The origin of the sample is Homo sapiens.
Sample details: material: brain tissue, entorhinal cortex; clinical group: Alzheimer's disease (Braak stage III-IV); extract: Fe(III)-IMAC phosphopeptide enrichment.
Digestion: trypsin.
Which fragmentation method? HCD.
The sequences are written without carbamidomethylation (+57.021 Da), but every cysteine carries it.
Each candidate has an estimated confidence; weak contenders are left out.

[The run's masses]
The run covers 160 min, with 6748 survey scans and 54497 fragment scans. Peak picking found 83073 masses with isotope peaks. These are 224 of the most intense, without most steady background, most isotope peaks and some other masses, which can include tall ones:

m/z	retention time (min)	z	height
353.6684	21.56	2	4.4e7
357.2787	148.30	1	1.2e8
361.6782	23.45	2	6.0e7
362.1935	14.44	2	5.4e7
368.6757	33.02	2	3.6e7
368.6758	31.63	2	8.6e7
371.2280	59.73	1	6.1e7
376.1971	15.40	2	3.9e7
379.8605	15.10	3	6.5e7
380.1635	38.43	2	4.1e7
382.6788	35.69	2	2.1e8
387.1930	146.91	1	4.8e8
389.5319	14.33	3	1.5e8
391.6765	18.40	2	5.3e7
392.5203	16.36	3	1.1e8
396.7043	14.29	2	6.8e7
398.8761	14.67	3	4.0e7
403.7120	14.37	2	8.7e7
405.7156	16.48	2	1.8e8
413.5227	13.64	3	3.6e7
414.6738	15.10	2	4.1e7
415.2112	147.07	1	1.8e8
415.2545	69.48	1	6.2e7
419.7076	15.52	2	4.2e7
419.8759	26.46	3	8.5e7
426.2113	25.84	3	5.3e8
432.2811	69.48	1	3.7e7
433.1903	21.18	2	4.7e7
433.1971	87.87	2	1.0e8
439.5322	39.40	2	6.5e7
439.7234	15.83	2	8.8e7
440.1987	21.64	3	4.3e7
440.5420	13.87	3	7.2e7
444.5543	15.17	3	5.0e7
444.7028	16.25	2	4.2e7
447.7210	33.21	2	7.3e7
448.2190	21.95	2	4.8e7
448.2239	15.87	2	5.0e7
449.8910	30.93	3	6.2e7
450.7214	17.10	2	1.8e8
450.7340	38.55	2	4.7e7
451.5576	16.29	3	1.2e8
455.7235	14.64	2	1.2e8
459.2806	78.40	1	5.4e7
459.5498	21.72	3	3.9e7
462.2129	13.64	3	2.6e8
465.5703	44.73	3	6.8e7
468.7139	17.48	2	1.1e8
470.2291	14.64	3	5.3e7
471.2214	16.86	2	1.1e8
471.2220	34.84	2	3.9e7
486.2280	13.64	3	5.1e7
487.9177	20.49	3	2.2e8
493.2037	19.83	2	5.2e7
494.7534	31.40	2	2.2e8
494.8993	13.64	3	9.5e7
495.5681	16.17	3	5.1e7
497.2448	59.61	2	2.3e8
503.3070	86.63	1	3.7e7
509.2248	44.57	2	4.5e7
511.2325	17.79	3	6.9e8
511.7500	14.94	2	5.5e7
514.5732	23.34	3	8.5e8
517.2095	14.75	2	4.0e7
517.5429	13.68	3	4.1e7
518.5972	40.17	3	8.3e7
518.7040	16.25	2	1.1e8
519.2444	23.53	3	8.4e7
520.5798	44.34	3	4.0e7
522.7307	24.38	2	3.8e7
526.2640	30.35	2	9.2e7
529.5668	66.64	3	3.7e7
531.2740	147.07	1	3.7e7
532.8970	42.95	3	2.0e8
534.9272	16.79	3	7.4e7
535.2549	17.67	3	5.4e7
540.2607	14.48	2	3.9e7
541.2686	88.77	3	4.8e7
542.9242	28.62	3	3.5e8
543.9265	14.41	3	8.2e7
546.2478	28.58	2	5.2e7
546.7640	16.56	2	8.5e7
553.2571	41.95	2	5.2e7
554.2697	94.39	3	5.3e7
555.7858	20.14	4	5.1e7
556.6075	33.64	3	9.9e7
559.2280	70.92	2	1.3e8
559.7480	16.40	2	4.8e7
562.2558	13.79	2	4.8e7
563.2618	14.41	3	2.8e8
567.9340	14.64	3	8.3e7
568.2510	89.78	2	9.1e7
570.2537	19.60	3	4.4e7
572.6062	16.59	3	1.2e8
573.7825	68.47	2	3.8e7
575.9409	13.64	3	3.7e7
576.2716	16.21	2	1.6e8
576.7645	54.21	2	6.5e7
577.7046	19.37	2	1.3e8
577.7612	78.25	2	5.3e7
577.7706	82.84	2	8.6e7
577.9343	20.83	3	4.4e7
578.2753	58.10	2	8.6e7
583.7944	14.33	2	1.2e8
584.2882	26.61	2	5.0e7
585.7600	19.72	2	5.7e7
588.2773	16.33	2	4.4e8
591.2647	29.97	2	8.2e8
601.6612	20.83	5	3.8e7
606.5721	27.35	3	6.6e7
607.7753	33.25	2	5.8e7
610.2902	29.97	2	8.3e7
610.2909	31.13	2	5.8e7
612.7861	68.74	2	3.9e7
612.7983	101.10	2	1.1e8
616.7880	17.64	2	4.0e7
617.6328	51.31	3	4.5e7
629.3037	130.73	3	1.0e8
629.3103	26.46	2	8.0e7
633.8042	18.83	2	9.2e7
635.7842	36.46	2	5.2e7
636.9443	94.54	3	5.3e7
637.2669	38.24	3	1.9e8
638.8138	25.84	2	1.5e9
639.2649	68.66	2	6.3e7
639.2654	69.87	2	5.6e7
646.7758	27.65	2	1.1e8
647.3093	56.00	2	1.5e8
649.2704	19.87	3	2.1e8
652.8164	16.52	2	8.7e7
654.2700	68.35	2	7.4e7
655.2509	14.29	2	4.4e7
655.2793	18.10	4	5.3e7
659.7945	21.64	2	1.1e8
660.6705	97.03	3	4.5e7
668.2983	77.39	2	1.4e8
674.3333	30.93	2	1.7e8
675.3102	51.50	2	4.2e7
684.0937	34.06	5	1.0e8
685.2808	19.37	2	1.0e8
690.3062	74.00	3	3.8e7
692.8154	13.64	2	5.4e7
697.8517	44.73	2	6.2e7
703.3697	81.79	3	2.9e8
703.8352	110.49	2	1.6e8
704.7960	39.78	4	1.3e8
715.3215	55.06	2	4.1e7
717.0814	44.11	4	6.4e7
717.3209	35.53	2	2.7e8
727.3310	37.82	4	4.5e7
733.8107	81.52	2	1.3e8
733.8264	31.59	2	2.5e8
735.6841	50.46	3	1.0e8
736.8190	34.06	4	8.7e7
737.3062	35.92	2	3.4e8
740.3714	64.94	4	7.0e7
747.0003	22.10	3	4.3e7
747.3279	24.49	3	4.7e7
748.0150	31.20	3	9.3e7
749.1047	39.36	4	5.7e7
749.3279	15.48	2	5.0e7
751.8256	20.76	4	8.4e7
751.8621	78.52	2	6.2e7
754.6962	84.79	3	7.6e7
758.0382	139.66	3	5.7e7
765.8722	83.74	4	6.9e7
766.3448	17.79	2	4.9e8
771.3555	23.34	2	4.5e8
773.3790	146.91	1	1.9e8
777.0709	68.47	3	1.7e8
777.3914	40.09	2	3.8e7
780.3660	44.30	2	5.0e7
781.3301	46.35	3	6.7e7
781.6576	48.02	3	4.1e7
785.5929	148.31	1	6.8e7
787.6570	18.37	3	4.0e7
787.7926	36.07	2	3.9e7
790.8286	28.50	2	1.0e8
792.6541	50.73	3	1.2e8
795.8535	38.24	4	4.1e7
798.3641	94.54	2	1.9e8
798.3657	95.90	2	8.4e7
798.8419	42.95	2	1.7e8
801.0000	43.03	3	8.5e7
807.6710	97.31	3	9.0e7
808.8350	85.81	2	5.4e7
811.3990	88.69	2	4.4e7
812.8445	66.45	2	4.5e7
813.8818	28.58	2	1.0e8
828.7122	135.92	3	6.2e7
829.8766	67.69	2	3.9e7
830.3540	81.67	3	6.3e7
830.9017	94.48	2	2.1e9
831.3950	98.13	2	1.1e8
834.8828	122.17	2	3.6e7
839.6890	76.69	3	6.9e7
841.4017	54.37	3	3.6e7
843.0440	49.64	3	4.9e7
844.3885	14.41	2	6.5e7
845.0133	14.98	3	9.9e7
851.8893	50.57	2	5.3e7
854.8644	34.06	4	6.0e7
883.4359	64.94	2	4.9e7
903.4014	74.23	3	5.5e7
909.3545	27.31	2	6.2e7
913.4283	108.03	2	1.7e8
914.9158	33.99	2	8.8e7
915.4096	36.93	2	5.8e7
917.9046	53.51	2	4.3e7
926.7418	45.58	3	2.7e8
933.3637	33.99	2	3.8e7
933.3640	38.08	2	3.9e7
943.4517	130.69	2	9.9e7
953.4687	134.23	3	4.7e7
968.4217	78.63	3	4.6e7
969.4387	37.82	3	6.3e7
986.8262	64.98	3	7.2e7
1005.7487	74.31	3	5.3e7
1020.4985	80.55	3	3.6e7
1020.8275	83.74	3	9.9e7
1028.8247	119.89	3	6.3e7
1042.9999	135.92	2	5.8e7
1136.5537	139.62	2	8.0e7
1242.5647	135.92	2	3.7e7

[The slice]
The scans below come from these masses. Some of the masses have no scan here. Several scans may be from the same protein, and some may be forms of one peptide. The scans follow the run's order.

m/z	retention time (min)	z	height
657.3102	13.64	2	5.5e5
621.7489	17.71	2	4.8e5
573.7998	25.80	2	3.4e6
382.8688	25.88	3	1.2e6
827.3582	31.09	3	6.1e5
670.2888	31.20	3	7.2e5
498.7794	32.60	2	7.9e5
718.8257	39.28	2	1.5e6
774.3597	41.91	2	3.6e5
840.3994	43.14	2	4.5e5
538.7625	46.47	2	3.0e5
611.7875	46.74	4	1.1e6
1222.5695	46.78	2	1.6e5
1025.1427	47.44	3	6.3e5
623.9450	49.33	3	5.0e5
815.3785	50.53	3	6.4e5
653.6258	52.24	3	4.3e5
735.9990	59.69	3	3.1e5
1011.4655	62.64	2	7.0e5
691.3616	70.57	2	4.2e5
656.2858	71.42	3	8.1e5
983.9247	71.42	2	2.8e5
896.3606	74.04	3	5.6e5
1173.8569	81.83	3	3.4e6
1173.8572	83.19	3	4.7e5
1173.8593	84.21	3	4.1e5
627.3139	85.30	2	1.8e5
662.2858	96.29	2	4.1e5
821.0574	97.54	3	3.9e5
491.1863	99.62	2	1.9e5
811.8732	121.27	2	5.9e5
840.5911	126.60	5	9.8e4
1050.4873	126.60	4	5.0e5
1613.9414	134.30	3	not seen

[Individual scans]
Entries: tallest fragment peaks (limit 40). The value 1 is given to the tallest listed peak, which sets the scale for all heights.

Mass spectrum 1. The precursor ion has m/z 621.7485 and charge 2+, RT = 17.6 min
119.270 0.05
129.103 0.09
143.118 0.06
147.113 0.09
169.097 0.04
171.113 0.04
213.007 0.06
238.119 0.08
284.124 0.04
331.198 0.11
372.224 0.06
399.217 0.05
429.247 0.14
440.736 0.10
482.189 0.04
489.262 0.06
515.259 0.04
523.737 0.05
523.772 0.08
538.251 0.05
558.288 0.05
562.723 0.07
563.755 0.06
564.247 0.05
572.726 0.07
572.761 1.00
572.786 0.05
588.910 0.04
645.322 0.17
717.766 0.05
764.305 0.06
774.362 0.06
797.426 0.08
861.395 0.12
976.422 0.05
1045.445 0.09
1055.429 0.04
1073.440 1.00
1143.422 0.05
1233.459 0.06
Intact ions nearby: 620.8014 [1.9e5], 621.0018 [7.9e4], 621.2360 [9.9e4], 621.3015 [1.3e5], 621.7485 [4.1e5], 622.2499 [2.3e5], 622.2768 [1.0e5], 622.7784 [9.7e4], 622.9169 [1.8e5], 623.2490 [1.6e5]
Interpreted peaks:
mz,ion
129.103,y1-H2O+
147.113,y1+
169.097,b2-H3PO4+
284.124,b3-H3PO4+
372.224,y3+
429.247,y4+
558.288,y5+
572.761,precursor-H3PO4++
645.322,y6+
774.362,y7+
861.395,y8+
976.422,y9+
1045.445,y10-H3PO4+
1143.422,y10+
Suggested sequence: VS[+79.9663]DSESEGPQK - near certain
From: Protein IWS1 homolog (IWS1, Q96ST2)

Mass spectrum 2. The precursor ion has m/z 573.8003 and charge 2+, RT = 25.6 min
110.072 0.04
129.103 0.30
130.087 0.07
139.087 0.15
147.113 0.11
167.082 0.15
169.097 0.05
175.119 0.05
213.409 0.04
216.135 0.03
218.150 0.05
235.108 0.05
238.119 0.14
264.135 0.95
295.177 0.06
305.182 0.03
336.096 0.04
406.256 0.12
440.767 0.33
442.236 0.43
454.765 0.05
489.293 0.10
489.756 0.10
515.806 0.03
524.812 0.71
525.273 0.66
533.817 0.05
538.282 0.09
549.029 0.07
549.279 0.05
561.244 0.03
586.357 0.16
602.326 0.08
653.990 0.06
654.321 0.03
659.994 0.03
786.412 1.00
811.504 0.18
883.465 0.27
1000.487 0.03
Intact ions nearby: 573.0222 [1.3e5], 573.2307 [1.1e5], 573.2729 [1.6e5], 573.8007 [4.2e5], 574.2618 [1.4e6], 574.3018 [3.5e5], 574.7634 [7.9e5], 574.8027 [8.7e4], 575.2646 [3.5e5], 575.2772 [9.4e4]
Interpreted peaks:
mz,ion
129.103,y1-H2O+
130.087,y1-NH3+
147.113,y1+
169.097,b2+
218.150,y2+
238.119,b3-H3PO4+
305.182,y3+
336.096,b3+
406.256,y8++
440.767,y9-H3PO4++
489.293,y10-H3PO4++
489.756,y9++
524.812,precursor-H3PO4++
538.282,y10++
561.244,b5+
586.357,y6+
811.504,y8+
1000.487,b10+
Suggested sequence: APS[+79.9663]PKPALSAK - near certain
From: Ras-specific guanine nucleotide-releasing factor 1 (RASGRF1, Q13972)

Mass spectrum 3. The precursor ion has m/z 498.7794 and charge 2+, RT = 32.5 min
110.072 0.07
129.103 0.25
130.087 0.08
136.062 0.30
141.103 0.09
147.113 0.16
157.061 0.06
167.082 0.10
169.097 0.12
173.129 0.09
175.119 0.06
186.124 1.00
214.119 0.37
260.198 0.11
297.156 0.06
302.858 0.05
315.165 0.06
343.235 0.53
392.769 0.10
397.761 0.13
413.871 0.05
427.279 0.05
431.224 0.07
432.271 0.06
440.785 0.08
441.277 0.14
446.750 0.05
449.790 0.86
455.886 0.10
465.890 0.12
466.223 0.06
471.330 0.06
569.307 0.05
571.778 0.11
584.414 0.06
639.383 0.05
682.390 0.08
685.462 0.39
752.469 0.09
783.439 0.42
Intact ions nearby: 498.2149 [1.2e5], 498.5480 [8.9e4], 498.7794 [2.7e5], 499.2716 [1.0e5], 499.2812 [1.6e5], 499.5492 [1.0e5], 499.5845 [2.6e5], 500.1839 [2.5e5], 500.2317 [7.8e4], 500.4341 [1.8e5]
Interpreted peaks:
mz,ion
129.103,y1-H2O+
130.087,y1-NH3+
147.113,y1+
186.124,a2+
214.119,b2+
260.198,y2+
297.156,b3-H2O+
315.165,b3+
343.235,y3-H3PO4+
392.769,y7-H3PO4++
449.790,precursor-H3PO4++
471.330,y4-H3PO4+
569.307,y4+
584.414,y5-H3PO4+
639.383,b6-H3PO4+
682.390,y5+
685.462,y6-H3PO4+
752.469,b7-H3PO4+
783.439,y6+
Suggested sequence: NVTLKT[+79.9663]IK - near certain
From: Nucleosome assembly protein 1-like 1 (NAP1L1, P55209) (or a close relative)

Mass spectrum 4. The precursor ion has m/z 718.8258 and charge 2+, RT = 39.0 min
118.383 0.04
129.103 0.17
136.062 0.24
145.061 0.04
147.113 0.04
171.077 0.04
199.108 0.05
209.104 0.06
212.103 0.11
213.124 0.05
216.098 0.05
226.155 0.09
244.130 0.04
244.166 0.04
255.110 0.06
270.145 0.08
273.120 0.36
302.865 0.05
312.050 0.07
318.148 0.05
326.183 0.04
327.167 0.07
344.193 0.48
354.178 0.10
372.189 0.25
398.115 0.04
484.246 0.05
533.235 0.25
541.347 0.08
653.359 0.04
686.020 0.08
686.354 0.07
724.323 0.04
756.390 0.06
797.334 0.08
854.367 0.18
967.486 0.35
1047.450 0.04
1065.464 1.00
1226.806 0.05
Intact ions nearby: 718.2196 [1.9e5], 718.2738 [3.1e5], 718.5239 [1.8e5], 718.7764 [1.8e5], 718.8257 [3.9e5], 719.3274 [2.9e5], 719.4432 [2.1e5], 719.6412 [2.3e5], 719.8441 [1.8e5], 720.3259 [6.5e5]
Interpreted peaks:
mz,ion
129.103,y1-H2O+
145.061,b2+
147.113,y1+
212.103,int PN
216.098,b3+
226.155,y2-H2O+
244.166,y2+
255.110,b4-H2O+
273.120,b4+
344.193,a5+
354.178,b5-H2O+
372.189,b5+
484.246,y10-H3PO4++
533.235,y10++
756.390,y8-H3PO4+
854.367,y8+
967.486,y10-H3PO4+
1047.450,y10-H2O+
1065.464,y10+
Suggested sequence: SGAGVPNPSTSAS[+79.9663]PK - likely; else SGAGVPNPSTS[+79.9663]ASPK - long shot; else SGAGVPNPS[+79.9663]TSASPK - long shot; else SGAGVPNPST[+79.9663]SASPK - long shot
The doubt is over which residue is modified.
From: NAD-dependent protein deacetylase sirtuin-2 (SIRT2, Q8IXJ6)

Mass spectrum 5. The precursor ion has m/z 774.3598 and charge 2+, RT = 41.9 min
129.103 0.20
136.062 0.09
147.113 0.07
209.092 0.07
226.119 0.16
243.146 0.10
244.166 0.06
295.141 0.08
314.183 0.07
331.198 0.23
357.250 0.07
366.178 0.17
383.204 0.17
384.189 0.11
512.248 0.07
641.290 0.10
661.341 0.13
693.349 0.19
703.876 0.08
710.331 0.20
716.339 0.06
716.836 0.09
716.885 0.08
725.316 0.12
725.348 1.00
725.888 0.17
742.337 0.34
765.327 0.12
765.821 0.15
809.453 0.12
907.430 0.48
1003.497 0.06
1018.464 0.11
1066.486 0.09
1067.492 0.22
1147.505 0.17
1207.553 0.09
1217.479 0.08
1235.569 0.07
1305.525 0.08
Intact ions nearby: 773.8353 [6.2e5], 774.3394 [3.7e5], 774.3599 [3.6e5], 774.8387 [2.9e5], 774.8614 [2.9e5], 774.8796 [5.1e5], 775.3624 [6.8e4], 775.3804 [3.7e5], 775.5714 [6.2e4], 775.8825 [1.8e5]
Interpreted peaks:
mz,ion
129.103,y1-H2O+
147.113,y1+
226.119,b3+
295.141,b4-H2O+
357.250,y3+
366.178,b5-H2O+
384.189,b5+
512.248,b6+
641.290,b7+
661.341,y13-H3PO4++
710.331,y13++
809.453,y8-H3PO4+
907.430,y8+
1018.464,y9-H2O+
1147.505,y10-NH3+
1235.569,y11+
Suggested sequence: AGPSAQEPGSQT[+79.9663]PLK - likely; else AGPSAQEPGS[+79.9663]QTPLK - long shot
The doubt is over which residue is modified.
From: C-Jun-amino-terminal kinase-interacting protein 4 (SPAG9, O60271)

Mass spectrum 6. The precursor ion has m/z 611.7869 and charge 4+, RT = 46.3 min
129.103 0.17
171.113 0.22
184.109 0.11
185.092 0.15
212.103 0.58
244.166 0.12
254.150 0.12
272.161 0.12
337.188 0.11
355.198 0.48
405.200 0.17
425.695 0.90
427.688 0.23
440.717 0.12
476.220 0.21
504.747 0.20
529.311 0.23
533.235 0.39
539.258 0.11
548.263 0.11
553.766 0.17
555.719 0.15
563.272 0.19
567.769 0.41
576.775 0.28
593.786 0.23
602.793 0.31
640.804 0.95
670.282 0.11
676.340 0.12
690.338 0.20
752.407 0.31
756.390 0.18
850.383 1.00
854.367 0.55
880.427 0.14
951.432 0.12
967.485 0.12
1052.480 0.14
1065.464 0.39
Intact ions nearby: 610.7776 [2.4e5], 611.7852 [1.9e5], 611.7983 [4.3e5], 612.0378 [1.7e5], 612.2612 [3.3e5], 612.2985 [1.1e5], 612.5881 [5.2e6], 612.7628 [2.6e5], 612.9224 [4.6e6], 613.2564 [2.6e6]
Interpreted peaks:
mz,ion
129.103,y1-H2O+
184.109,int PN-CO
185.092,int PS
212.103,int PN
244.166,y2+
254.150,int GVP
272.161,int ASI
405.200,b7++
427.688,y8++
440.717,b8++
504.747,b9++
533.235,y10++
539.258,b10-H2O++
548.263,b10++
563.272,b17+++
567.769,b11-H2O++
576.775,b11++
640.804,b13++
670.282,y6+
690.338,b14++
756.390,y8-H3PO4+
854.367,y8+
880.427,b8+
967.485,y10-H3PO4+
1065.464,y10+
Suggested sequence: REHASIDAQSGAGVPNPSTSAS[+79.9663]PK - likely; else REHASIDAQSGAGVPNPSTS[+79.9663]ASPK - long shot; else REHASIDAQSGAGVPNPST[+79.9663]SASPK - long shot
The doubt is over which residue is modified.
From: NAD-dependent protein deacetylase sirtuin-2 (SIRT2, Q8IXJ6)

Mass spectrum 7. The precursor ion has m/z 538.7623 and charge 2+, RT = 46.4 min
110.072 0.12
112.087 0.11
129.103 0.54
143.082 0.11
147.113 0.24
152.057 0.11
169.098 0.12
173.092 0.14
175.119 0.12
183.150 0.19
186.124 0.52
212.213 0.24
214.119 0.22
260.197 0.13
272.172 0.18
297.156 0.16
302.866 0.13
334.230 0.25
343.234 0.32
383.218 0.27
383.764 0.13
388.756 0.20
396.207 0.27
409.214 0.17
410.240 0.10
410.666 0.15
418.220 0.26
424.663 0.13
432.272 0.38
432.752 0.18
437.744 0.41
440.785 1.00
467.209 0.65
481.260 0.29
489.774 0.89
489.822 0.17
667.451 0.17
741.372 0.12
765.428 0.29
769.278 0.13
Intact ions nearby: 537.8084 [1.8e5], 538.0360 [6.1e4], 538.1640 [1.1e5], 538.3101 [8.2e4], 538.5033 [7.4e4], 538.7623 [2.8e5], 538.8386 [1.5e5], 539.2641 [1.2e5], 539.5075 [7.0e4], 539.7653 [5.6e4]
Relative to scan 3, the neutral mass is about 79.97 Da heavier. Shared peaks include that scan's b2+, y1+ and y2+.
Interpreted peaks:
mz,ion
129.103,y1-H2O+
147.113,y1+
186.124,a2+
214.119,b2+
260.197,y2+
297.156,b3-H3PO4+
343.234,y3-H3PO4+
383.218,y6-H3PO4++
410.240,b4-H3PO4+
432.752,y7-H3PO4++
489.774,precursor-H3PO4++
765.428,y6-H3PO4+
Suggested sequence: NVT[+79.9663]LKT[+79.9663]IK - near certain
From: Nucleosome assembly protein 1-like 1 (NAP1L1, P55209) (or a close relative)

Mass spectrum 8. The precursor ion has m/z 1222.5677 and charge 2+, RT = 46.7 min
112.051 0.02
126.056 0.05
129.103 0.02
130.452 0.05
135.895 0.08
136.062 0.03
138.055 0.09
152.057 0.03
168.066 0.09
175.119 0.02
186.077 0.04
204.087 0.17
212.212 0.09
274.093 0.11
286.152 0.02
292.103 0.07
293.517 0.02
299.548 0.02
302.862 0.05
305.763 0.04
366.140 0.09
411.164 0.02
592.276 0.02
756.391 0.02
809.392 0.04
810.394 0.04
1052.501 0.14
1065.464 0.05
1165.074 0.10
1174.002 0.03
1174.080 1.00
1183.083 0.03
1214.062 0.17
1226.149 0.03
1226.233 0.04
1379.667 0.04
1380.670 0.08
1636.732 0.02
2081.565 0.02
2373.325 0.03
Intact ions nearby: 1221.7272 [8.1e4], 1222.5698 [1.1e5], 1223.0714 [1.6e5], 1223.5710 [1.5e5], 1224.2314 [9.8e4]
Interpreted peaks:
mz,ion
129.103,y1-H2O+
286.152,b2+
411.164,y3+
756.391,y8-H3PO4+
809.392,b7+
1065.464,y10+
1214.062,precursor-NH3++
1379.667,b14+
Suggested sequence: REHASIDAQSGAGVPNPSTSAS[+79.9663]PK - toss-up
From: NAD-dependent protein deacetylase sirtuin-2 (SIRT2, Q8IXJ6), if the peptide is right

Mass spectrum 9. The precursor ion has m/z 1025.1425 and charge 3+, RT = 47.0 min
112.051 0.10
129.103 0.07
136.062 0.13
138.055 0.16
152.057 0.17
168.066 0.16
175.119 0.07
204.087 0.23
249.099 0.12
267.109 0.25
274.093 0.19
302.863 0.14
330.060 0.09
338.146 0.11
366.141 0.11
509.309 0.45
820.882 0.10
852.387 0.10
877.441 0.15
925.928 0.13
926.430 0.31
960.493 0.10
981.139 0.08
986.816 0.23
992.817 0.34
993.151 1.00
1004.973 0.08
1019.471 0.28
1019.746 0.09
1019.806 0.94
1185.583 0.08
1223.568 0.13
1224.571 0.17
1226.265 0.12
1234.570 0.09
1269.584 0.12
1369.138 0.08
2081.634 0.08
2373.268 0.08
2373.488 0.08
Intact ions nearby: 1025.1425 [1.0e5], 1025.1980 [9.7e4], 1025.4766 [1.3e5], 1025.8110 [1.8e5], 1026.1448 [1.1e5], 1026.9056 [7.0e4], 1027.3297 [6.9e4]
Interpreted peaks:
mz,ion
129.103,y1-H2O+
204.087,b4-H2O++
249.099,b2-H2O+
267.109,b2+
338.146,b3+
509.309,y5+
852.387,b8+
925.928,y17++
1019.471,precursor-NH3+++
1019.806,precursor-NH3+++ isotope
1223.568,b13+
1224.571,b13+ isotope
Suggested sequence: EHASIDAQSGAGVPNPSTSAS[+79.9663]PKKS[+79.9663]PPPAK - long shot; else EHASIDAQSGAGVPNPSTS[+79.9663]ASPKKS[+79.9663]PPPAK - long shot; else EHASIDAQSGAGVPNPS[+79.9663]TSASPKKS[+79.9663]PPPAK - long shot; else EHASIDAQSGAGVPNPSTS[+79.9663]AS[+79.9663]PKKSPPPAK - long shot
The doubt is over which residue is modified.
From: NAD-dependent protein deacetylase sirtuin-2 (SIRT2, Q8IXJ6), if the peptide is right

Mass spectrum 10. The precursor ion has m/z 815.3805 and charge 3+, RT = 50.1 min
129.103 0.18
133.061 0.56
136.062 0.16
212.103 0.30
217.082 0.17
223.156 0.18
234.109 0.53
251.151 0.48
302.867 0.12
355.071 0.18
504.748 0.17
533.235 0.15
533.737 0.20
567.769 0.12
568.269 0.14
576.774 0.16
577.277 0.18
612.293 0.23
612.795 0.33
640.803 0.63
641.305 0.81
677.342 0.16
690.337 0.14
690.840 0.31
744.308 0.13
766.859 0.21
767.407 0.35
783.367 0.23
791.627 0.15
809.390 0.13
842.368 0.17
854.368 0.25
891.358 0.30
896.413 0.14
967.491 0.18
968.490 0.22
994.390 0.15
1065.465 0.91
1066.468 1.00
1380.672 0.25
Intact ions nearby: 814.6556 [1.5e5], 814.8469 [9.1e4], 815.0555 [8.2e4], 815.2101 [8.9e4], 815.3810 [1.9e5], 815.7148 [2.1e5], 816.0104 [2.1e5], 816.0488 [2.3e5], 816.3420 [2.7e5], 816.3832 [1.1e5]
Interpreted peaks:
mz,ion
129.103,y1-H2O+
504.748,b9++
533.235,y10++
533.737,y10++ isotope
567.769,b11-H2O++
568.269,b11-H2O++ isotope
576.774,b11++
577.277,b11++ isotope
612.293,b12++
612.795,b12++ isotope
640.803,b13++
641.305,b13++ isotope
677.342,b6-NH3+
690.337,b14++
809.390,b7+
854.368,y8+
967.491,y10-H3PO4+
968.490,y10-H3PO4+ isotope
1065.465,y10+
1066.468,y10+ isotope
Suggested sequence: REHASIDAQSGAGVPNPSTSAS[+79.9663]PK - toss-up; else REHASIDAQSGAGVPNPSTS[+79.9663]ASPK - long shot; else REHASIDAQSGAGVPNPS[+79.9663]TSASPK - long shot; else REHASIDAQSGAGVPNPST[+79.9663]SASPK - long shot
The doubt is over which residue is modified.
From: NAD-dependent protein deacetylase sirtuin-2 (SIRT2, Q8IXJ6)

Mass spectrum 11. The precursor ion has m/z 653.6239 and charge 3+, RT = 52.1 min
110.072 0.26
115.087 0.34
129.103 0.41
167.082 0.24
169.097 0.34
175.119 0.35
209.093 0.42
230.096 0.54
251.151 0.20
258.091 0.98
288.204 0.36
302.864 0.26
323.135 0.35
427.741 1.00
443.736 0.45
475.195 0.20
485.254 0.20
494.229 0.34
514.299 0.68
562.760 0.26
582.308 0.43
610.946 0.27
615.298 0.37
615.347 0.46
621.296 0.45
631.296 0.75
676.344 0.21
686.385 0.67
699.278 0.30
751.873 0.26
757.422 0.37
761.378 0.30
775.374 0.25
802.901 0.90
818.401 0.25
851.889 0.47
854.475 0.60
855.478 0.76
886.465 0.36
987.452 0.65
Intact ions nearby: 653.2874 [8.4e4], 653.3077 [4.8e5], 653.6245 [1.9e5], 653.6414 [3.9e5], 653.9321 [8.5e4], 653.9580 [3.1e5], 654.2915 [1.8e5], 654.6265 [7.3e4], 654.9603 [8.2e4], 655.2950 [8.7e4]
Interpreted peaks: none made
Suggested sequence: unknown

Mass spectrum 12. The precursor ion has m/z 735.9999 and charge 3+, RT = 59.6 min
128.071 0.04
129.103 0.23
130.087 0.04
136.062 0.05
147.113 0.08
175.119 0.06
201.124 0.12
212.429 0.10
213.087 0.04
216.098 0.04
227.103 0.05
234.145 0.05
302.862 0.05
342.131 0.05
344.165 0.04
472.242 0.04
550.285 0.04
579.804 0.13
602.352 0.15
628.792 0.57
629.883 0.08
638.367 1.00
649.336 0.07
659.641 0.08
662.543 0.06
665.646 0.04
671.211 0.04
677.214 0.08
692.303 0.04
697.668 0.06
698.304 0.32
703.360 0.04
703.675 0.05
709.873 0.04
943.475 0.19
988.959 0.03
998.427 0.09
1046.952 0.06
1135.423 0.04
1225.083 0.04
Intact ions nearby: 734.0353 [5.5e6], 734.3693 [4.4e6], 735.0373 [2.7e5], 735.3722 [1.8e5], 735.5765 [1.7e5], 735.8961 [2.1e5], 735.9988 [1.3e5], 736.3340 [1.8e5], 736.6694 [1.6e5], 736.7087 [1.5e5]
Interpreted peaks:
mz,ion
129.103,y1-H2O+
130.087,y1-NH3+
147.113,y1+
201.124,y4-NH3++
234.145,y2+
342.131,int PDE
472.242,y9++
602.352,y6+
649.336,y12++
698.304,y19+++
943.475,y9+
998.427,y18++
1046.952,y19++
1135.423,b10+
Suggested sequence: IPDEGDTT[+79.9663]PEKPEDPSALSK - likely; else IPDEGDT[+79.9663]TPEKPEDPSALSK - long shot
The doubt is over which residue is modified.
From: Ras-specific guanine nucleotide-releasing factor 1 (RASGRF1, Q13972)

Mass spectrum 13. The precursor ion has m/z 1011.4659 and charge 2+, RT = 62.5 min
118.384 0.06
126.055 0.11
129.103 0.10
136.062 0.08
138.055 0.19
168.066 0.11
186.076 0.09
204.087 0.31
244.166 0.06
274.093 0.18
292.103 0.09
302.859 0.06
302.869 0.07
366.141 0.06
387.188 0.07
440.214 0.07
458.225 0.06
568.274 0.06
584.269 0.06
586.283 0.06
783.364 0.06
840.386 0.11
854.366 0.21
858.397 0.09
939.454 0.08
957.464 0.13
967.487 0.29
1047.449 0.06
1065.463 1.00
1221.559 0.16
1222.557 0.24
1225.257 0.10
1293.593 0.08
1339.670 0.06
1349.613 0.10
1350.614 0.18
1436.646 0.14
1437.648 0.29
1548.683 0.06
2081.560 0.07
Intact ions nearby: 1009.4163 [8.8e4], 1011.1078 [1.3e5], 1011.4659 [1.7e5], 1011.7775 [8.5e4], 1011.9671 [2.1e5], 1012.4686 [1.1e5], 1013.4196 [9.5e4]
Interpreted peaks:
mz,ion
129.103,y1-H2O+
244.166,y2+
387.188,b4+
440.214,b5-H2O+
458.225,b5+
568.274,b6-H2O+
584.269,int PNPSTS
586.283,b6+
783.364,b9-H2O+
840.386,b10-H2O+
854.366,y8+
858.397,b10+
939.454,b11-H2O+
957.464,b11+
967.487,y10-H3PO4+
1047.449,y10-H2O+
1065.463,y10+
1221.559,y12+
1349.613,y14+
1436.646,y15+
Suggested sequence: ASIDAQSGAGVPNPSTSAS[+79.9663]PK - toss-up; else ASIDAQSGAGVPNPSTS[+79.9663]ASPK - long shot; else ASIDAQSGAGVPNPS[+79.9663]TSASPK - long shot; else ASIDAQSGAGVPNPST[+79.9663]SASPK - long shot
The doubt is over which residue is modified.
From: NAD-dependent protein deacetylase sirtuin-2 (SIRT2, Q8IXJ6)

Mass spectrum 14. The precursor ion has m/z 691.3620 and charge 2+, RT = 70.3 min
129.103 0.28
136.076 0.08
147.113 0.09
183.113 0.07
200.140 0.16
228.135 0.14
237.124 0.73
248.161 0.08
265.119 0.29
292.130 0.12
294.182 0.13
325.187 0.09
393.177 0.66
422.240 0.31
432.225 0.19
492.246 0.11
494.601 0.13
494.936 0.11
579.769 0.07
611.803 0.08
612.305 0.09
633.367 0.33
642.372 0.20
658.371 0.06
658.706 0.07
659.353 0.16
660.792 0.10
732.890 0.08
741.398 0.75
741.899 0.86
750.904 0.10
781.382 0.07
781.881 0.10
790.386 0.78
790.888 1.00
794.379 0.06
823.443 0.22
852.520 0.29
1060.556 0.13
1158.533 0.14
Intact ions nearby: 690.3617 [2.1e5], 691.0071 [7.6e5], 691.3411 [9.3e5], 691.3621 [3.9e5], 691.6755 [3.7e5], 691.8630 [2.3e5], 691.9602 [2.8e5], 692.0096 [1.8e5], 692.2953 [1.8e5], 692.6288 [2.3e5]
Interpreted peaks:
mz,ion
129.103,y1-H2O+
147.113,y1+
248.161,y2+
432.225,b4-H3PO4+
642.372,precursor-H3PO4++
852.520,y8+
Suggested sequence: KFSS[+79.9663]PPPLSITK - likely; else KFS[+79.9663]SPPPLSITK - long shot
The doubt is over which residue is modified.
From: Ras-specific guanine nucleotide-releasing factor 1 (RASGRF1, Q13972)

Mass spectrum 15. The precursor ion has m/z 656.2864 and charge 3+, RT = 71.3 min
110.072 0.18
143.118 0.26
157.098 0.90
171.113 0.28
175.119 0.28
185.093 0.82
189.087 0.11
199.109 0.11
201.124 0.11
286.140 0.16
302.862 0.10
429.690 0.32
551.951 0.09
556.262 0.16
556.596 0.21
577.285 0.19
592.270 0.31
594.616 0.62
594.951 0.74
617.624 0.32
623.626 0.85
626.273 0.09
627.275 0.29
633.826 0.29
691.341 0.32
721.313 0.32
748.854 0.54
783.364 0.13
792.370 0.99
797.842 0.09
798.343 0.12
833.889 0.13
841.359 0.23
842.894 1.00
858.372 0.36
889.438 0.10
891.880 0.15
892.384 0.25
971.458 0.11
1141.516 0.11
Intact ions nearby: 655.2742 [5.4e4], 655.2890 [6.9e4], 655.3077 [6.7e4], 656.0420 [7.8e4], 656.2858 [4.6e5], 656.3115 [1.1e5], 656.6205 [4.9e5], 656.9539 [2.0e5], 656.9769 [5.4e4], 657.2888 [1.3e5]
Interpreted peaks:
mz,ion
110.072,immonium H
157.098,a2+
171.113,int PT-CO
175.119,y1+
185.093,b2+
189.087,int TS
199.109,int PT
286.140,b3+
429.690,y7++
577.285,y10-H3PO4++
592.270,y5+
623.626,precursor-H3PO4+++
626.273,y10++
627.275,y16+++
633.826,y11-H3PO4++
691.341,y12-H3PO4++
721.313,y6+
748.854,y13-H3PO4++
792.370,y14-H3PO4++
797.842,y13++
798.343,y13++ isotope
841.359,y14++
842.894,y15-H3PO4++
858.372,y7+
891.880,y15++
892.384,y15++ isotope
971.458,y8+
Suggested sequence: SPTSDDIS[+79.9663]LLHESQSDR - near certain
From: RING finger protein 11 (RNF11, Q9Y3C5)

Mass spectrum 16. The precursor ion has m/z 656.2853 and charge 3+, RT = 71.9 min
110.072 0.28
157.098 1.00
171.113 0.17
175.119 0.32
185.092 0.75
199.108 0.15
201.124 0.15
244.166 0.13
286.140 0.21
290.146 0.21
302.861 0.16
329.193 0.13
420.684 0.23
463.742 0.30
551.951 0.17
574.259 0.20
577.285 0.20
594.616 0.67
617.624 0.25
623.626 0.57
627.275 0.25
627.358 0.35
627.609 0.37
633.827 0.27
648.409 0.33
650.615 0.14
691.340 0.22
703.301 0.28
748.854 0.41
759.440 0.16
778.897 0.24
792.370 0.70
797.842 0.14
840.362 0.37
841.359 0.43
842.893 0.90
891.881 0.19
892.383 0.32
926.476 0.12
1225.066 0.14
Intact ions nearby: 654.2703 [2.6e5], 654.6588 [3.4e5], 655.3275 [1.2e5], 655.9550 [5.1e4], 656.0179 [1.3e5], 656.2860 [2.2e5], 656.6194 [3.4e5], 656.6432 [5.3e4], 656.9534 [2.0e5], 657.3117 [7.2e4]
The same precursor as scan 15. A modification may sit on another residue here, which would move the fragments between the two sites. Shared peaks include that scan's b2+, b3+, y1+, y13++, y14++, y15++ and y16+++.
Interpreted peaks:
mz,ion
110.072,immonium H
157.098,a2+
171.113,int PT-CO
175.119,y1+
185.092,b2+
199.108,int PT
201.124,int IS
286.140,b3+
290.146,y2+
420.684,y7-H3PO4++
574.259,y5-H3PO4+
577.285,y10-H3PO4++
623.626,precursor-H3PO4+++
627.275,y16+++
627.609,y16+++ isotope
633.827,y11-H3PO4++
650.615,precursor-NH3+++
691.340,y12-H3PO4++
703.301,y6-H3PO4+
748.854,y13-H3PO4++
792.370,y14-H3PO4++
797.842,y13++
840.362,y7-H3PO4+
841.359,y14++
842.893,y15-H3PO4++
891.881,y15++
892.383,y15++ isotope
Suggested sequence: SPTSDDISLLHESQS[+79.9663]DR - toss-up; else SPTSDDISLLHES[+79.9663]QSDR - toss-up
The doubt is over which residue is modified.
From: RING finger protein 11 (RNF11, Q9Y3C5)

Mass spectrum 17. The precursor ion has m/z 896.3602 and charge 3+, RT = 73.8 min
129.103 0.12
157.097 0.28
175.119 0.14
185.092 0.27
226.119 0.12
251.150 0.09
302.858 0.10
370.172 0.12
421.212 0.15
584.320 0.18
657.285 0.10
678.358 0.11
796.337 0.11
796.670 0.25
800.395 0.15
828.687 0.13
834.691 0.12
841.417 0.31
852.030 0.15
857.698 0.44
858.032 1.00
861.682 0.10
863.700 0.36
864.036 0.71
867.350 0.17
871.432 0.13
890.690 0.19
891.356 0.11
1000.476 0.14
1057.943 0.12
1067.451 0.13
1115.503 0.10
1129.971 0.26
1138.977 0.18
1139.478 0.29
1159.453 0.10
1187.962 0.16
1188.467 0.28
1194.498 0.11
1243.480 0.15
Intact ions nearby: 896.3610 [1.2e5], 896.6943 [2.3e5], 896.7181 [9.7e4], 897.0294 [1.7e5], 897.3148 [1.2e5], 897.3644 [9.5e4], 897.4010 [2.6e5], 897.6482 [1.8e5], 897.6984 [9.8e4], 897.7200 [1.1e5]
Interpreted peaks:
mz,ion
157.097,a2+
175.119,y1+
185.092,b2+
370.172,b4+
584.320,y4+
657.285,b7+
800.395,y6+
863.700,precursor-H3PO4+++
864.036,precursor-H3PO4+++ isotope
867.350,y23+++
871.432,y7+
890.690,precursor-NH3+++
1000.476,y8+
1115.503,y9+
1138.977,y21-H3PO4++
1139.478,y21-H3PO4++ isotope
1159.453,y20++
1187.962,y21++
1188.467,y21++ isotope
1243.480,y22-NH3++
Suggested sequence: SPQGSAES[+79.9663]TSSDKDDDEATDYVFR - long shot; else SPQGSAESTSS[+79.9663]DKDDDEATDYVFR - long shot; else SPQGSAESTS[+79.9663]SDKDDDEATDYVFR - long shot; else SPQGSAEST[+79.9663]SSDKDDDEATDYVFR - long shot
The doubt is over which residue is modified.
From: Small G protein signaling modulator 1 (SGSM1, Q2NKQ1)

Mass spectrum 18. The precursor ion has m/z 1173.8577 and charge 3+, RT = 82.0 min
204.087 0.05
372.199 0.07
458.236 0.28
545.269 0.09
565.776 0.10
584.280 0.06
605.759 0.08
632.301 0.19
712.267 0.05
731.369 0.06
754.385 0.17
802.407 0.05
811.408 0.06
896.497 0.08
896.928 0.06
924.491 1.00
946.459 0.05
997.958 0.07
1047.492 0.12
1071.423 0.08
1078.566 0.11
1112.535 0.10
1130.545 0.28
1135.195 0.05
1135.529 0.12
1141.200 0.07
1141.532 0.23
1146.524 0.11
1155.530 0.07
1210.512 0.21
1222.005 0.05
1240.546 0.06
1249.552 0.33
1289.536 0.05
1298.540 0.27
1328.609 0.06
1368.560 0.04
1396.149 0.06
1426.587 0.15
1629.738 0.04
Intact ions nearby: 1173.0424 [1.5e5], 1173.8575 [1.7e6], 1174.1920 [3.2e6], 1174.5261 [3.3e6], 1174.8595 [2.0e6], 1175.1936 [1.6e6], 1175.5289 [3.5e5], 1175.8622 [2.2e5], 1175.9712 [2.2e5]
Interpreted peaks:
mz,ion
372.199,b4+
458.236,y4+
545.269,y5+
584.280,b6+
605.759,y12++
632.301,y6+
731.369,y7+
754.385,b8+
802.407,y8+
811.408,b9+
896.497,a10+
896.928,b20++
924.491,b10+
946.459,y10+
997.958,b22++
1047.492,b23++
1078.566,b12+
1112.535,y12-H3PO4+
1141.200,precursor-H3PO4+++
1141.532,precursor-H3PO4+++ isotope
1146.524,b25-H2O++
1155.530,b25++
1210.512,y12+
1249.552,y27-H3PO4++
1289.536,y27-H2O++
1298.540,y27++
1328.609,y14-H3PO4+
1426.587,y14+
1629.738,y17-H3PO4+
Suggested sequence: SAGRPDAVGLPGPGGSEDTASDVSEPS[+79.9663]GSAVSSPGER - likely; else SAGRPDAVGLPGPGGSEDTASDVS[+79.9663]EPSGSAVSSPGER - long shot; else SAGRPDAVGLPGPGGSEDTASDVSEPSGS[+79.9663]AVSSPGER - long shot
The doubt is over which residue is modified.
From: Isoform LCRMP-1 of Dihydropyrimidinase-related protein 1 (CRMP1, Q14194-2)

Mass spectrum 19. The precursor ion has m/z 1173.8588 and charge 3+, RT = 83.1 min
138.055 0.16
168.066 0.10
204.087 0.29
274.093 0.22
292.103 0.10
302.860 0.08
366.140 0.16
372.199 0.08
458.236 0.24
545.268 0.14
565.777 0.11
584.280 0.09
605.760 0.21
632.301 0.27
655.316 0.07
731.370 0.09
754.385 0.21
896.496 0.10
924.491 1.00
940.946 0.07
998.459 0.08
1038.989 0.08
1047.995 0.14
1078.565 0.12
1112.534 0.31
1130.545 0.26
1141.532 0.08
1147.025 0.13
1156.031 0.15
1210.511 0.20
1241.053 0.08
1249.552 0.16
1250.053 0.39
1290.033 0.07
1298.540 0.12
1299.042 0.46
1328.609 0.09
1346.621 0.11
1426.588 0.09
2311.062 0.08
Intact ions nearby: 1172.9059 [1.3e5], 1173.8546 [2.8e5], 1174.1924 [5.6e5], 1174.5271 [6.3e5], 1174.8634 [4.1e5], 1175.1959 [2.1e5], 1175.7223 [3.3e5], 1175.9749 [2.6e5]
Interpreted peaks:
mz,ion
372.199,b4+
458.236,y4+
545.268,y5+
584.280,b6+
605.760,y12++
632.301,y6+
655.316,b7+
731.370,y7+
754.385,b8+
896.496,a10+
924.491,b10+
1078.565,b12+
1112.534,y12-H3PO4+
1147.025,b25-NH3++
1210.511,y12+
1249.552,y27-H3PO4++
1250.053,y27-H3PO4++ isotope
1290.033,y27-NH3++
1298.540,y27++
1328.609,y14-H3PO4+
1426.588,y14+
Suggested sequence: SAGRPDAVGLPGPGGSEDTASDVSEPSGS[+79.9663]AVSSPGER - toss-up; else SAGRPDAVGLPGPGGSEDTASDVSEPS[+79.9663]GSAVSSPGER - long shot
The doubt is over which residue is modified.
From: Isoform LCRMP-1 of Dihydropyrimidinase-related protein 1 (CRMP1, Q14194-2), if the peptide is right

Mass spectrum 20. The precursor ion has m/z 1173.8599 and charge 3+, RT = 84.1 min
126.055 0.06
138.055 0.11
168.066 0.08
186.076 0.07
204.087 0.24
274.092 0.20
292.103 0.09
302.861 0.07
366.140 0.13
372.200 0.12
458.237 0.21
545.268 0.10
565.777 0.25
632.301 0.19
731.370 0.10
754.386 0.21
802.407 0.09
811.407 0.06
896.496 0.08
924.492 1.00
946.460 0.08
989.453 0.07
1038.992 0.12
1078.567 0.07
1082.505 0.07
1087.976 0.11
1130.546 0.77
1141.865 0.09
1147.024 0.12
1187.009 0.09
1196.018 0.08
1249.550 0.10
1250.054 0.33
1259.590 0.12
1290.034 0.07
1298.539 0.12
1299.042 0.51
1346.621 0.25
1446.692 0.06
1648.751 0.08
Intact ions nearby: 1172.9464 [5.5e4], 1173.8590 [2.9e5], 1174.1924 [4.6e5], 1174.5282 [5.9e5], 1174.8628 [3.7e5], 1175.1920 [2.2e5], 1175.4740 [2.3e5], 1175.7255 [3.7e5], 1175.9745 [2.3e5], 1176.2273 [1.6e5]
Interpreted peaks:
mz,ion
372.200,b4+
458.237,y4+
545.268,y5+
565.777,y12++
632.301,y6+
731.370,y7+
754.386,b8+
802.407,y8+
811.407,b9+
896.496,a10+
924.492,b10+
946.460,y10+
1078.567,b12+
1130.546,y12+
1187.009,b25-NH3++
1249.550,y27-H3PO4++
1259.590,y13+
1290.034,y27-NH3++
1298.539,y27++
1346.621,y14+
Suggested sequence: SAGRPDAVGLPGPGGSEDTAS[+79.9663]DVSEPSGSAVSSPGER - long shot; else SAGRPDAVGLPGPGGS[+79.9663]EDTASDVSEPSGSAVSSPGER - long shot; else SAGRPDAVGLPGPGGSEDT[+79.9663]ASDVSEPSGSAVSSPGER - long shot
The doubt is over which residue is modified.
From: Isoform LCRMP-1 of Dihydropyrimidinase-related protein 1 (CRMP1, Q14194-2)

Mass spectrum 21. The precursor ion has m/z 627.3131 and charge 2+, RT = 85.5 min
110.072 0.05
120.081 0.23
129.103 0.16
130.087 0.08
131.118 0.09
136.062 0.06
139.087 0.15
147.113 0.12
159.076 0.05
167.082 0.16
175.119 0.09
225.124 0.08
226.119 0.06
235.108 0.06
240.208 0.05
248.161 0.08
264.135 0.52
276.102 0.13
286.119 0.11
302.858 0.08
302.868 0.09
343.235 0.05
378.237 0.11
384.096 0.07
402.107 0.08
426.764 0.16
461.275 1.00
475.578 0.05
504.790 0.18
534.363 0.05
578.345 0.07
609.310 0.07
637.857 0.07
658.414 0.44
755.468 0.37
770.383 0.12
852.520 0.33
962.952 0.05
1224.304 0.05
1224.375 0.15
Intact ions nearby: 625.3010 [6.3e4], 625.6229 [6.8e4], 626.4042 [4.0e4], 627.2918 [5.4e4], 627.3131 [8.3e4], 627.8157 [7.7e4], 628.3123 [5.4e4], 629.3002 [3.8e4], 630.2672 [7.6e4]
Interpreted peaks:
mz,ion
120.081,immonium F
129.103,y1-H2O+
130.087,y1-NH3+
147.113,y1+
235.108,b2+
248.161,y2+
343.235,y3-H2O+
378.237,y7++
384.096,b3-H2O+
402.107,b3+
426.764,y8++
461.275,y9-H3PO4++
504.790,y10-H3PO4++
658.414,y6+
755.468,y7+
852.520,y8+
Suggested sequence: FSS[+79.9663]PPPLSITK - near certain
From: Ras-specific guanine nucleotide-releasing factor 1 (RASGRF1, Q13972)

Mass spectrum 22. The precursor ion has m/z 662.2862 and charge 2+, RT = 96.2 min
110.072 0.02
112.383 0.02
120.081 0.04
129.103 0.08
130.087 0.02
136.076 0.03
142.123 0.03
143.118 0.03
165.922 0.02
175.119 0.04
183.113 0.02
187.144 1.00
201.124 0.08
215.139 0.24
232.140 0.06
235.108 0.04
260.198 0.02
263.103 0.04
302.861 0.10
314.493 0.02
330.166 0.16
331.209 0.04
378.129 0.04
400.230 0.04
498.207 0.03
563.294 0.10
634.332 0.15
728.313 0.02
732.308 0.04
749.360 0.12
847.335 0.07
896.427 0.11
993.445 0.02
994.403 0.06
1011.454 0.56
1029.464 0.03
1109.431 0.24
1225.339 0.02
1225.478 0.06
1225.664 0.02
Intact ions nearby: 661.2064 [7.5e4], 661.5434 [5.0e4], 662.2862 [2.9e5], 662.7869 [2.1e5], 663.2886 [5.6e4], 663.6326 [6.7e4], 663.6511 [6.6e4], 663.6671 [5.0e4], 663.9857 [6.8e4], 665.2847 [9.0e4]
Interpreted peaks:
mz,ion
120.081,immonium F
136.076,immonium Y
175.119,y1+
187.144,a2+
215.139,b2+
232.140,y2+
235.108,int AY
263.103,int DF
330.166,b3+
331.209,y3+
378.129,int DFD
400.230,y4-H3PO4+
498.207,y4+
563.294,y5-H3PO4+
634.332,y6-H3PO4+
732.308,y6+
749.360,y7-H3PO4+
847.335,y7+
896.427,y8-H3PO4+
994.403,y8+
1011.454,y9-H3PO4+
1109.431,y9+
Suggested sequence: TIDFDAYS[+79.9663]VGR - near certain
From: Isoform LCRMP-1 of Dihydropyrimidinase-related protein 1 (CRMP1, Q14194-2)

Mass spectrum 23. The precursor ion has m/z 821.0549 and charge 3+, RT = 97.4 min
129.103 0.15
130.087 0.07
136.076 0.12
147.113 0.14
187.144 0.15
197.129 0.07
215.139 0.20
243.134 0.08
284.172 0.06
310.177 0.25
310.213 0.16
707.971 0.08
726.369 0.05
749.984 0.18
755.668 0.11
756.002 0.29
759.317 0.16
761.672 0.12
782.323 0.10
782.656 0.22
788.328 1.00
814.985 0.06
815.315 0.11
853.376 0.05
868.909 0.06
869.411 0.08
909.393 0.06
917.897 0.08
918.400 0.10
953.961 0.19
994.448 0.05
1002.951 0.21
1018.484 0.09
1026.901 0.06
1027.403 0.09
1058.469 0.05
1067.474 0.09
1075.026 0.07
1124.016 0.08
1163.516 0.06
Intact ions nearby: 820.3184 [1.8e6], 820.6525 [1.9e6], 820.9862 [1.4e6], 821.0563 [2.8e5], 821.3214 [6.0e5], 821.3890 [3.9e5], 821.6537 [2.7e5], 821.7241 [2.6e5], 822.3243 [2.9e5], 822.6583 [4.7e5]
Interpreted peaks:
mz,ion
129.103,y1-H2O+
130.087,y1-NH3+
147.113,y1+
187.144,a2+
197.129,b2-H2O+
215.139,b2+
284.172,y2+
310.213,b3-H2O+
853.376,y14++
868.909,y15-H3PO4++
869.411,y15-H3PO4++ isotope
909.393,y15-NH3++
917.897,y15++
918.400,y15++ isotope
953.961,y17-H3PO4++
1002.951,y17++
1018.484,y18-H3PO4++
1058.469,y18-H2O++
1067.474,y18++
1075.026,y19-H3PO4++
1124.016,y19++
Suggested sequence: LTLEGLEEDDDDRVS[+79.9663]PTVLHK - likely; else LTLEGLEEDDDDRVSPT[+79.9663]VLHK - long shot
The doubt is over which residue is modified.
From: Glycerophosphocholine phosphodiesterase GPCPD1 (GPCPD1, Q9NPB8)

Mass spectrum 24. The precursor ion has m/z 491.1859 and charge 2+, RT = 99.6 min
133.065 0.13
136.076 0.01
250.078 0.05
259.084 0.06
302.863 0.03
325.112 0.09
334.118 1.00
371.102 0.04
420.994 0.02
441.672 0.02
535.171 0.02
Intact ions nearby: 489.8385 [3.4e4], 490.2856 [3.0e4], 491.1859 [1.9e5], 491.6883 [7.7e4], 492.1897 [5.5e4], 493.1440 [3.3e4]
Interpreted peaks: none made
Suggested sequence: DPNEFNDM - toss-up
From: Calaxin (CLXN, Q9HAE3), if the peptide is right

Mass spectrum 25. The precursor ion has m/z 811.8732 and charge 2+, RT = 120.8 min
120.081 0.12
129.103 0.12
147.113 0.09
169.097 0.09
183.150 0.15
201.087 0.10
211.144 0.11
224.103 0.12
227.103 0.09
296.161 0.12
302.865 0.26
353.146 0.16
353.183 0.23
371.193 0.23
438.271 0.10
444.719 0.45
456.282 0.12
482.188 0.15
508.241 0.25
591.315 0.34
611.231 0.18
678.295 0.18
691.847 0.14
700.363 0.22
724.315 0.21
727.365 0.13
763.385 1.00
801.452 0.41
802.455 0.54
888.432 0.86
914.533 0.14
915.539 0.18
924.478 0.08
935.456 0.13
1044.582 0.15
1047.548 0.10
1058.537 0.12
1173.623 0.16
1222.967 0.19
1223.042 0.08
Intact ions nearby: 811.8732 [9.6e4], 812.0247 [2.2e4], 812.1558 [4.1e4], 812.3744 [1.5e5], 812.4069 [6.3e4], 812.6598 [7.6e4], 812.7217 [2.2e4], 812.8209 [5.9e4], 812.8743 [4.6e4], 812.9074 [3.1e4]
Interpreted peaks:
mz,ion
120.081,immonium F
129.103,y1-H2O+
147.113,y1+
224.103,b3-H3PO4+
353.146,b4-H3PO4+
482.188,b5-H3PO4+
591.315,y5+
611.231,b6-H3PO4+
724.315,b7-H3PO4+
801.452,y7+
914.533,y8+
Suggested sequence: GS[+79.9663]PEEELPLPAFEK - near certain
From: Tight junction-associated protein 1 (TJAP1, Q5JTD0)

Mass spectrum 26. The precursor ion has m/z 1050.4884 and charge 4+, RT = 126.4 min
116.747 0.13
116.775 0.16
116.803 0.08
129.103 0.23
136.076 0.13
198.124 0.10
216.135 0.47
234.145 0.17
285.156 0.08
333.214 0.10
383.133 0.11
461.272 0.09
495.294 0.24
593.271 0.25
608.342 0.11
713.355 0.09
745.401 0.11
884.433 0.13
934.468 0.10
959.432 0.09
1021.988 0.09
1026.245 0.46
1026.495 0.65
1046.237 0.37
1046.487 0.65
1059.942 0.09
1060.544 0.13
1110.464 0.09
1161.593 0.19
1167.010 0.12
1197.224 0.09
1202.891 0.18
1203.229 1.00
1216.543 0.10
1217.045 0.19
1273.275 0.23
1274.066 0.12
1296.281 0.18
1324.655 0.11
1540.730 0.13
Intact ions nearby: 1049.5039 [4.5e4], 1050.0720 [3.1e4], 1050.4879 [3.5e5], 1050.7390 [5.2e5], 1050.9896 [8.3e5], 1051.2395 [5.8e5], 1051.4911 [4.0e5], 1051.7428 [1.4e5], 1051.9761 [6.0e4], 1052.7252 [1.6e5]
Interpreted peaks:
mz,ion
129.103,y1-H2O+
136.076,immonium Y
198.124,b2-H2O+
216.135,b2+
234.145,y2+
285.156,b3-H3PO4+
333.214,y3+
383.133,b3+
461.272,y4+
495.294,b5-H3PO4+
593.271,b5+
608.342,y5+
713.355,y12++
745.401,y6+
884.433,y15++
1046.237,precursor-NH3++++
1046.487,precursor-NH3++++ isotope
1059.942,b18++
1060.544,y9+
1110.464,b19++
1161.593,y10+
1167.010,b20++
1202.891,y31+++
1216.543,b21++
1217.045,b21++ isotope
1324.655,y11+
1540.730,y13+
Suggested sequence: SKS[+79.9663]PLPPEEEAKDEEEDQTLVNLDTYTSDLHFQVSK - likely; else S[+79.9663]KSPLPPEEEAKDEEEDQTLVNLDTYTSDLHFQVSK - long shot
The doubt is over which residue is modified.
From: Heterogeneous nuclear ribonucleoprotein U-like protein 2 (HNRNPUL2, Q1KMD3)

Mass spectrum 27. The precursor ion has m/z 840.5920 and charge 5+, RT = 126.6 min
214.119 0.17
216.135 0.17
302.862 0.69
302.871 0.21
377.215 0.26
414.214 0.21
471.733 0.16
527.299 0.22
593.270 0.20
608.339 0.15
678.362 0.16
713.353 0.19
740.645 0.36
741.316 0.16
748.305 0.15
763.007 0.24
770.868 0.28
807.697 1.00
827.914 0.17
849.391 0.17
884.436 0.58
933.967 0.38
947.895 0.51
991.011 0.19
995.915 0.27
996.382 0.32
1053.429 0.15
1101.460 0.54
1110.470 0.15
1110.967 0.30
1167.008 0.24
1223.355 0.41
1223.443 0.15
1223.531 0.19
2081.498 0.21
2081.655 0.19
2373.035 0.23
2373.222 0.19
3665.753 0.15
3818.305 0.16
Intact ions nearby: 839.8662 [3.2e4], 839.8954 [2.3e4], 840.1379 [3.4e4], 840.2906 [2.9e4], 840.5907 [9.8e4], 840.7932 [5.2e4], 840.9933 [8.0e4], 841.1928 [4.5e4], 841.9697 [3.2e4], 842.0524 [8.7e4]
Interpreted peaks:
mz,ion
216.135,b2+
593.270,b5+
608.339,y5+
713.353,y12++
740.645,b19+++
770.868,y13++
884.436,y15++
933.967,y16++
995.915,b17++
1101.460,b19-H2O++
1110.470,b19++
1110.967,b19++ isotope
1167.008,b20++
Suggested sequence: SKS[+79.9663]PLPPEEEAKDEEEDQTLVNLDTYTSDLHFQVSK - likely; else S[+79.9663]KSPLPPEEEAKDEEEDQTLVNLDTYTSDLHFQVSK - long shot
The doubt is over which residue is modified.
From: Heterogeneous nuclear ribonucleoprotein U-like protein 2 (HNRNPUL2, Q1KMD3)

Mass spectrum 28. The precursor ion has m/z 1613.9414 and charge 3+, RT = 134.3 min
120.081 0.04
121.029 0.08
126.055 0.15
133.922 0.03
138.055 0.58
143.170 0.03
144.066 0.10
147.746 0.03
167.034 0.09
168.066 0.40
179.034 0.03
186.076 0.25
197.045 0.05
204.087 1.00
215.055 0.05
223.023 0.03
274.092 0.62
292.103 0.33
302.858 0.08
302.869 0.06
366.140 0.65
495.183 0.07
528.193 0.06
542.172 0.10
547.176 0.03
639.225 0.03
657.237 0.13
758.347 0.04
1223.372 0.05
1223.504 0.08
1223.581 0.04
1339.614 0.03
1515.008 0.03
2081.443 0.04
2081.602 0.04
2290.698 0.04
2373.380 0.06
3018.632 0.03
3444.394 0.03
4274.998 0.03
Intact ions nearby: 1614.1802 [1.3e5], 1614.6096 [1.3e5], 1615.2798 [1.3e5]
Interpreted peaks: none made
Suggested sequence: none found

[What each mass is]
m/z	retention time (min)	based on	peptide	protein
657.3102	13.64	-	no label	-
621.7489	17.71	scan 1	VS[+79.9663]DSESEGPQK	IWS1
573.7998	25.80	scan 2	APS[+79.9663]PKPALSAK	RASGRF1
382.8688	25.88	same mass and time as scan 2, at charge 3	APS[+79.9663]PKPALSAK	RASGRF1
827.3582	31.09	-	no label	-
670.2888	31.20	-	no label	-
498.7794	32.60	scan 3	NVTLKT[+79.9663]IK	NAP1L1 (or a close relative)
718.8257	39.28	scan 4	SGAGVPNPSTSAS[+79.9663]PK (site uncertain)	SIRT2
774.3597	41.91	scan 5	AGPSAQEPGSQT[+79.9663]PLK (site uncertain)	SPAG9
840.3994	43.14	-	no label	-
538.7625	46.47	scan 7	NVT[+79.9663]LKT[+79.9663]IK	NAP1L1 (or a close relative)
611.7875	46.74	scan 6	REHASIDAQSGAGVPNPSTSAS[+79.9663]PK (site uncertain)	SIRT2
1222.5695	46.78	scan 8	REHASIDAQSGAGVPNPSTSAS[+79.9663]PK (uncertain)	SIRT2, if the peptide is right
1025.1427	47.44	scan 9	EHASIDAQSGAGVPNPSTSAS[+79.9663]PKKS[+79.9663]PPPAK (only a guess)	SIRT2, if the peptide is right
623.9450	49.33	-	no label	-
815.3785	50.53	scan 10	REHASIDAQSGAGVPNPSTSAS[+79.9663]PK (site uncertain)	SIRT2
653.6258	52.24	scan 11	no label	-
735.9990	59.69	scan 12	IPDEGDTT[+79.9663]PEKPEDPSALSK (site uncertain)	RASGRF1
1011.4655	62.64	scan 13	ASIDAQSGAGVPNPSTSAS[+79.9663]PK (site uncertain)	SIRT2
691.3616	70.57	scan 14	KFSS[+79.9663]PPPLSITK (site uncertain)	RASGRF1
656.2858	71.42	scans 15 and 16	SPTSDDIS[+79.9663]LLHESQSDR	RNF11
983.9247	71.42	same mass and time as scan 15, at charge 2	SPTSDDIS[+79.9663]LLHESQSDR	RNF11
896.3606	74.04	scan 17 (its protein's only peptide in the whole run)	SPQGSAES[+79.9663]TSSDKDDDEATDYVFR (site uncertain)	SGSM1 (rests on one peptide)
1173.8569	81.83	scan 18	SAGRPDAVGLPGPGGSEDTASDVSEPS[+79.9663]GSAVSSPGER (site uncertain)	CRMP1
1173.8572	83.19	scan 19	SAGRPDAVGLPGPGGSEDTASDVSEPSGS[+79.9663]AVSSPGER (uncertain)	CRMP1, if the peptide is right
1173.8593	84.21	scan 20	SAGRPDAVGLPGPGGSEDTAS[+79.9663]DVSEPSGSAVSSPGER (site uncertain)	CRMP1
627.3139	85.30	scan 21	FSS[+79.9663]PPPLSITK	RASGRF1
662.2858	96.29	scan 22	TIDFDAYS[+79.9663]VGR	CRMP1
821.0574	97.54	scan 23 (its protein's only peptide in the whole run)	LTLEGLEEDDDDRVS[+79.9663]PTVLHK (site uncertain)	GPCPD1 (rests on one peptide)
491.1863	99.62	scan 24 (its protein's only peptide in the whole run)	DPNEFNDM (uncertain)	CLXN, if the peptide is right (rests on one peptide)
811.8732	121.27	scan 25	GS[+79.9663]PEEELPLPAFEK	TJAP1
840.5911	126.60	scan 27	SKS[+79.9663]PLPPEEEAKDEEEDQTLVNLDTYTSDLHFQVSK (site uncertain)	HNRNPUL2
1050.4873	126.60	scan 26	SKS[+79.9663]PLPPEEEAKDEEEDQTLVNLDTYTSDLHFQVSK (site uncertain)	HNRNPUL2
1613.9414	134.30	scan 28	no label	-

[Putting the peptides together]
- Scans 2, 12, 14 and 21: 4 peptides of Ras-specific guanine nucleotide-releasing factor 1 (RASGRF1, Q13972). These scans cover residues 76-86, 736-747 and 812-831 of its 1273 residues.
- Scans 4, 6, 10 and 13: 3 peptides of NAD-dependent protein deacetylase sirtuin-2 (SIRT2, Q8IXJ6). These scans cover residues 347-370 of its 389 residues. Scans 8 and 9 may belong here too.
- Scans 18, 20 and 22: 2 peptides of Isoform LCRMP-1 of Dihydropyrimidinase-related protein 1 (CRMP1, Q14194-2). These scans cover residues 47-57 and 66-102 of its 686 residues. Scan 19 may belong here too.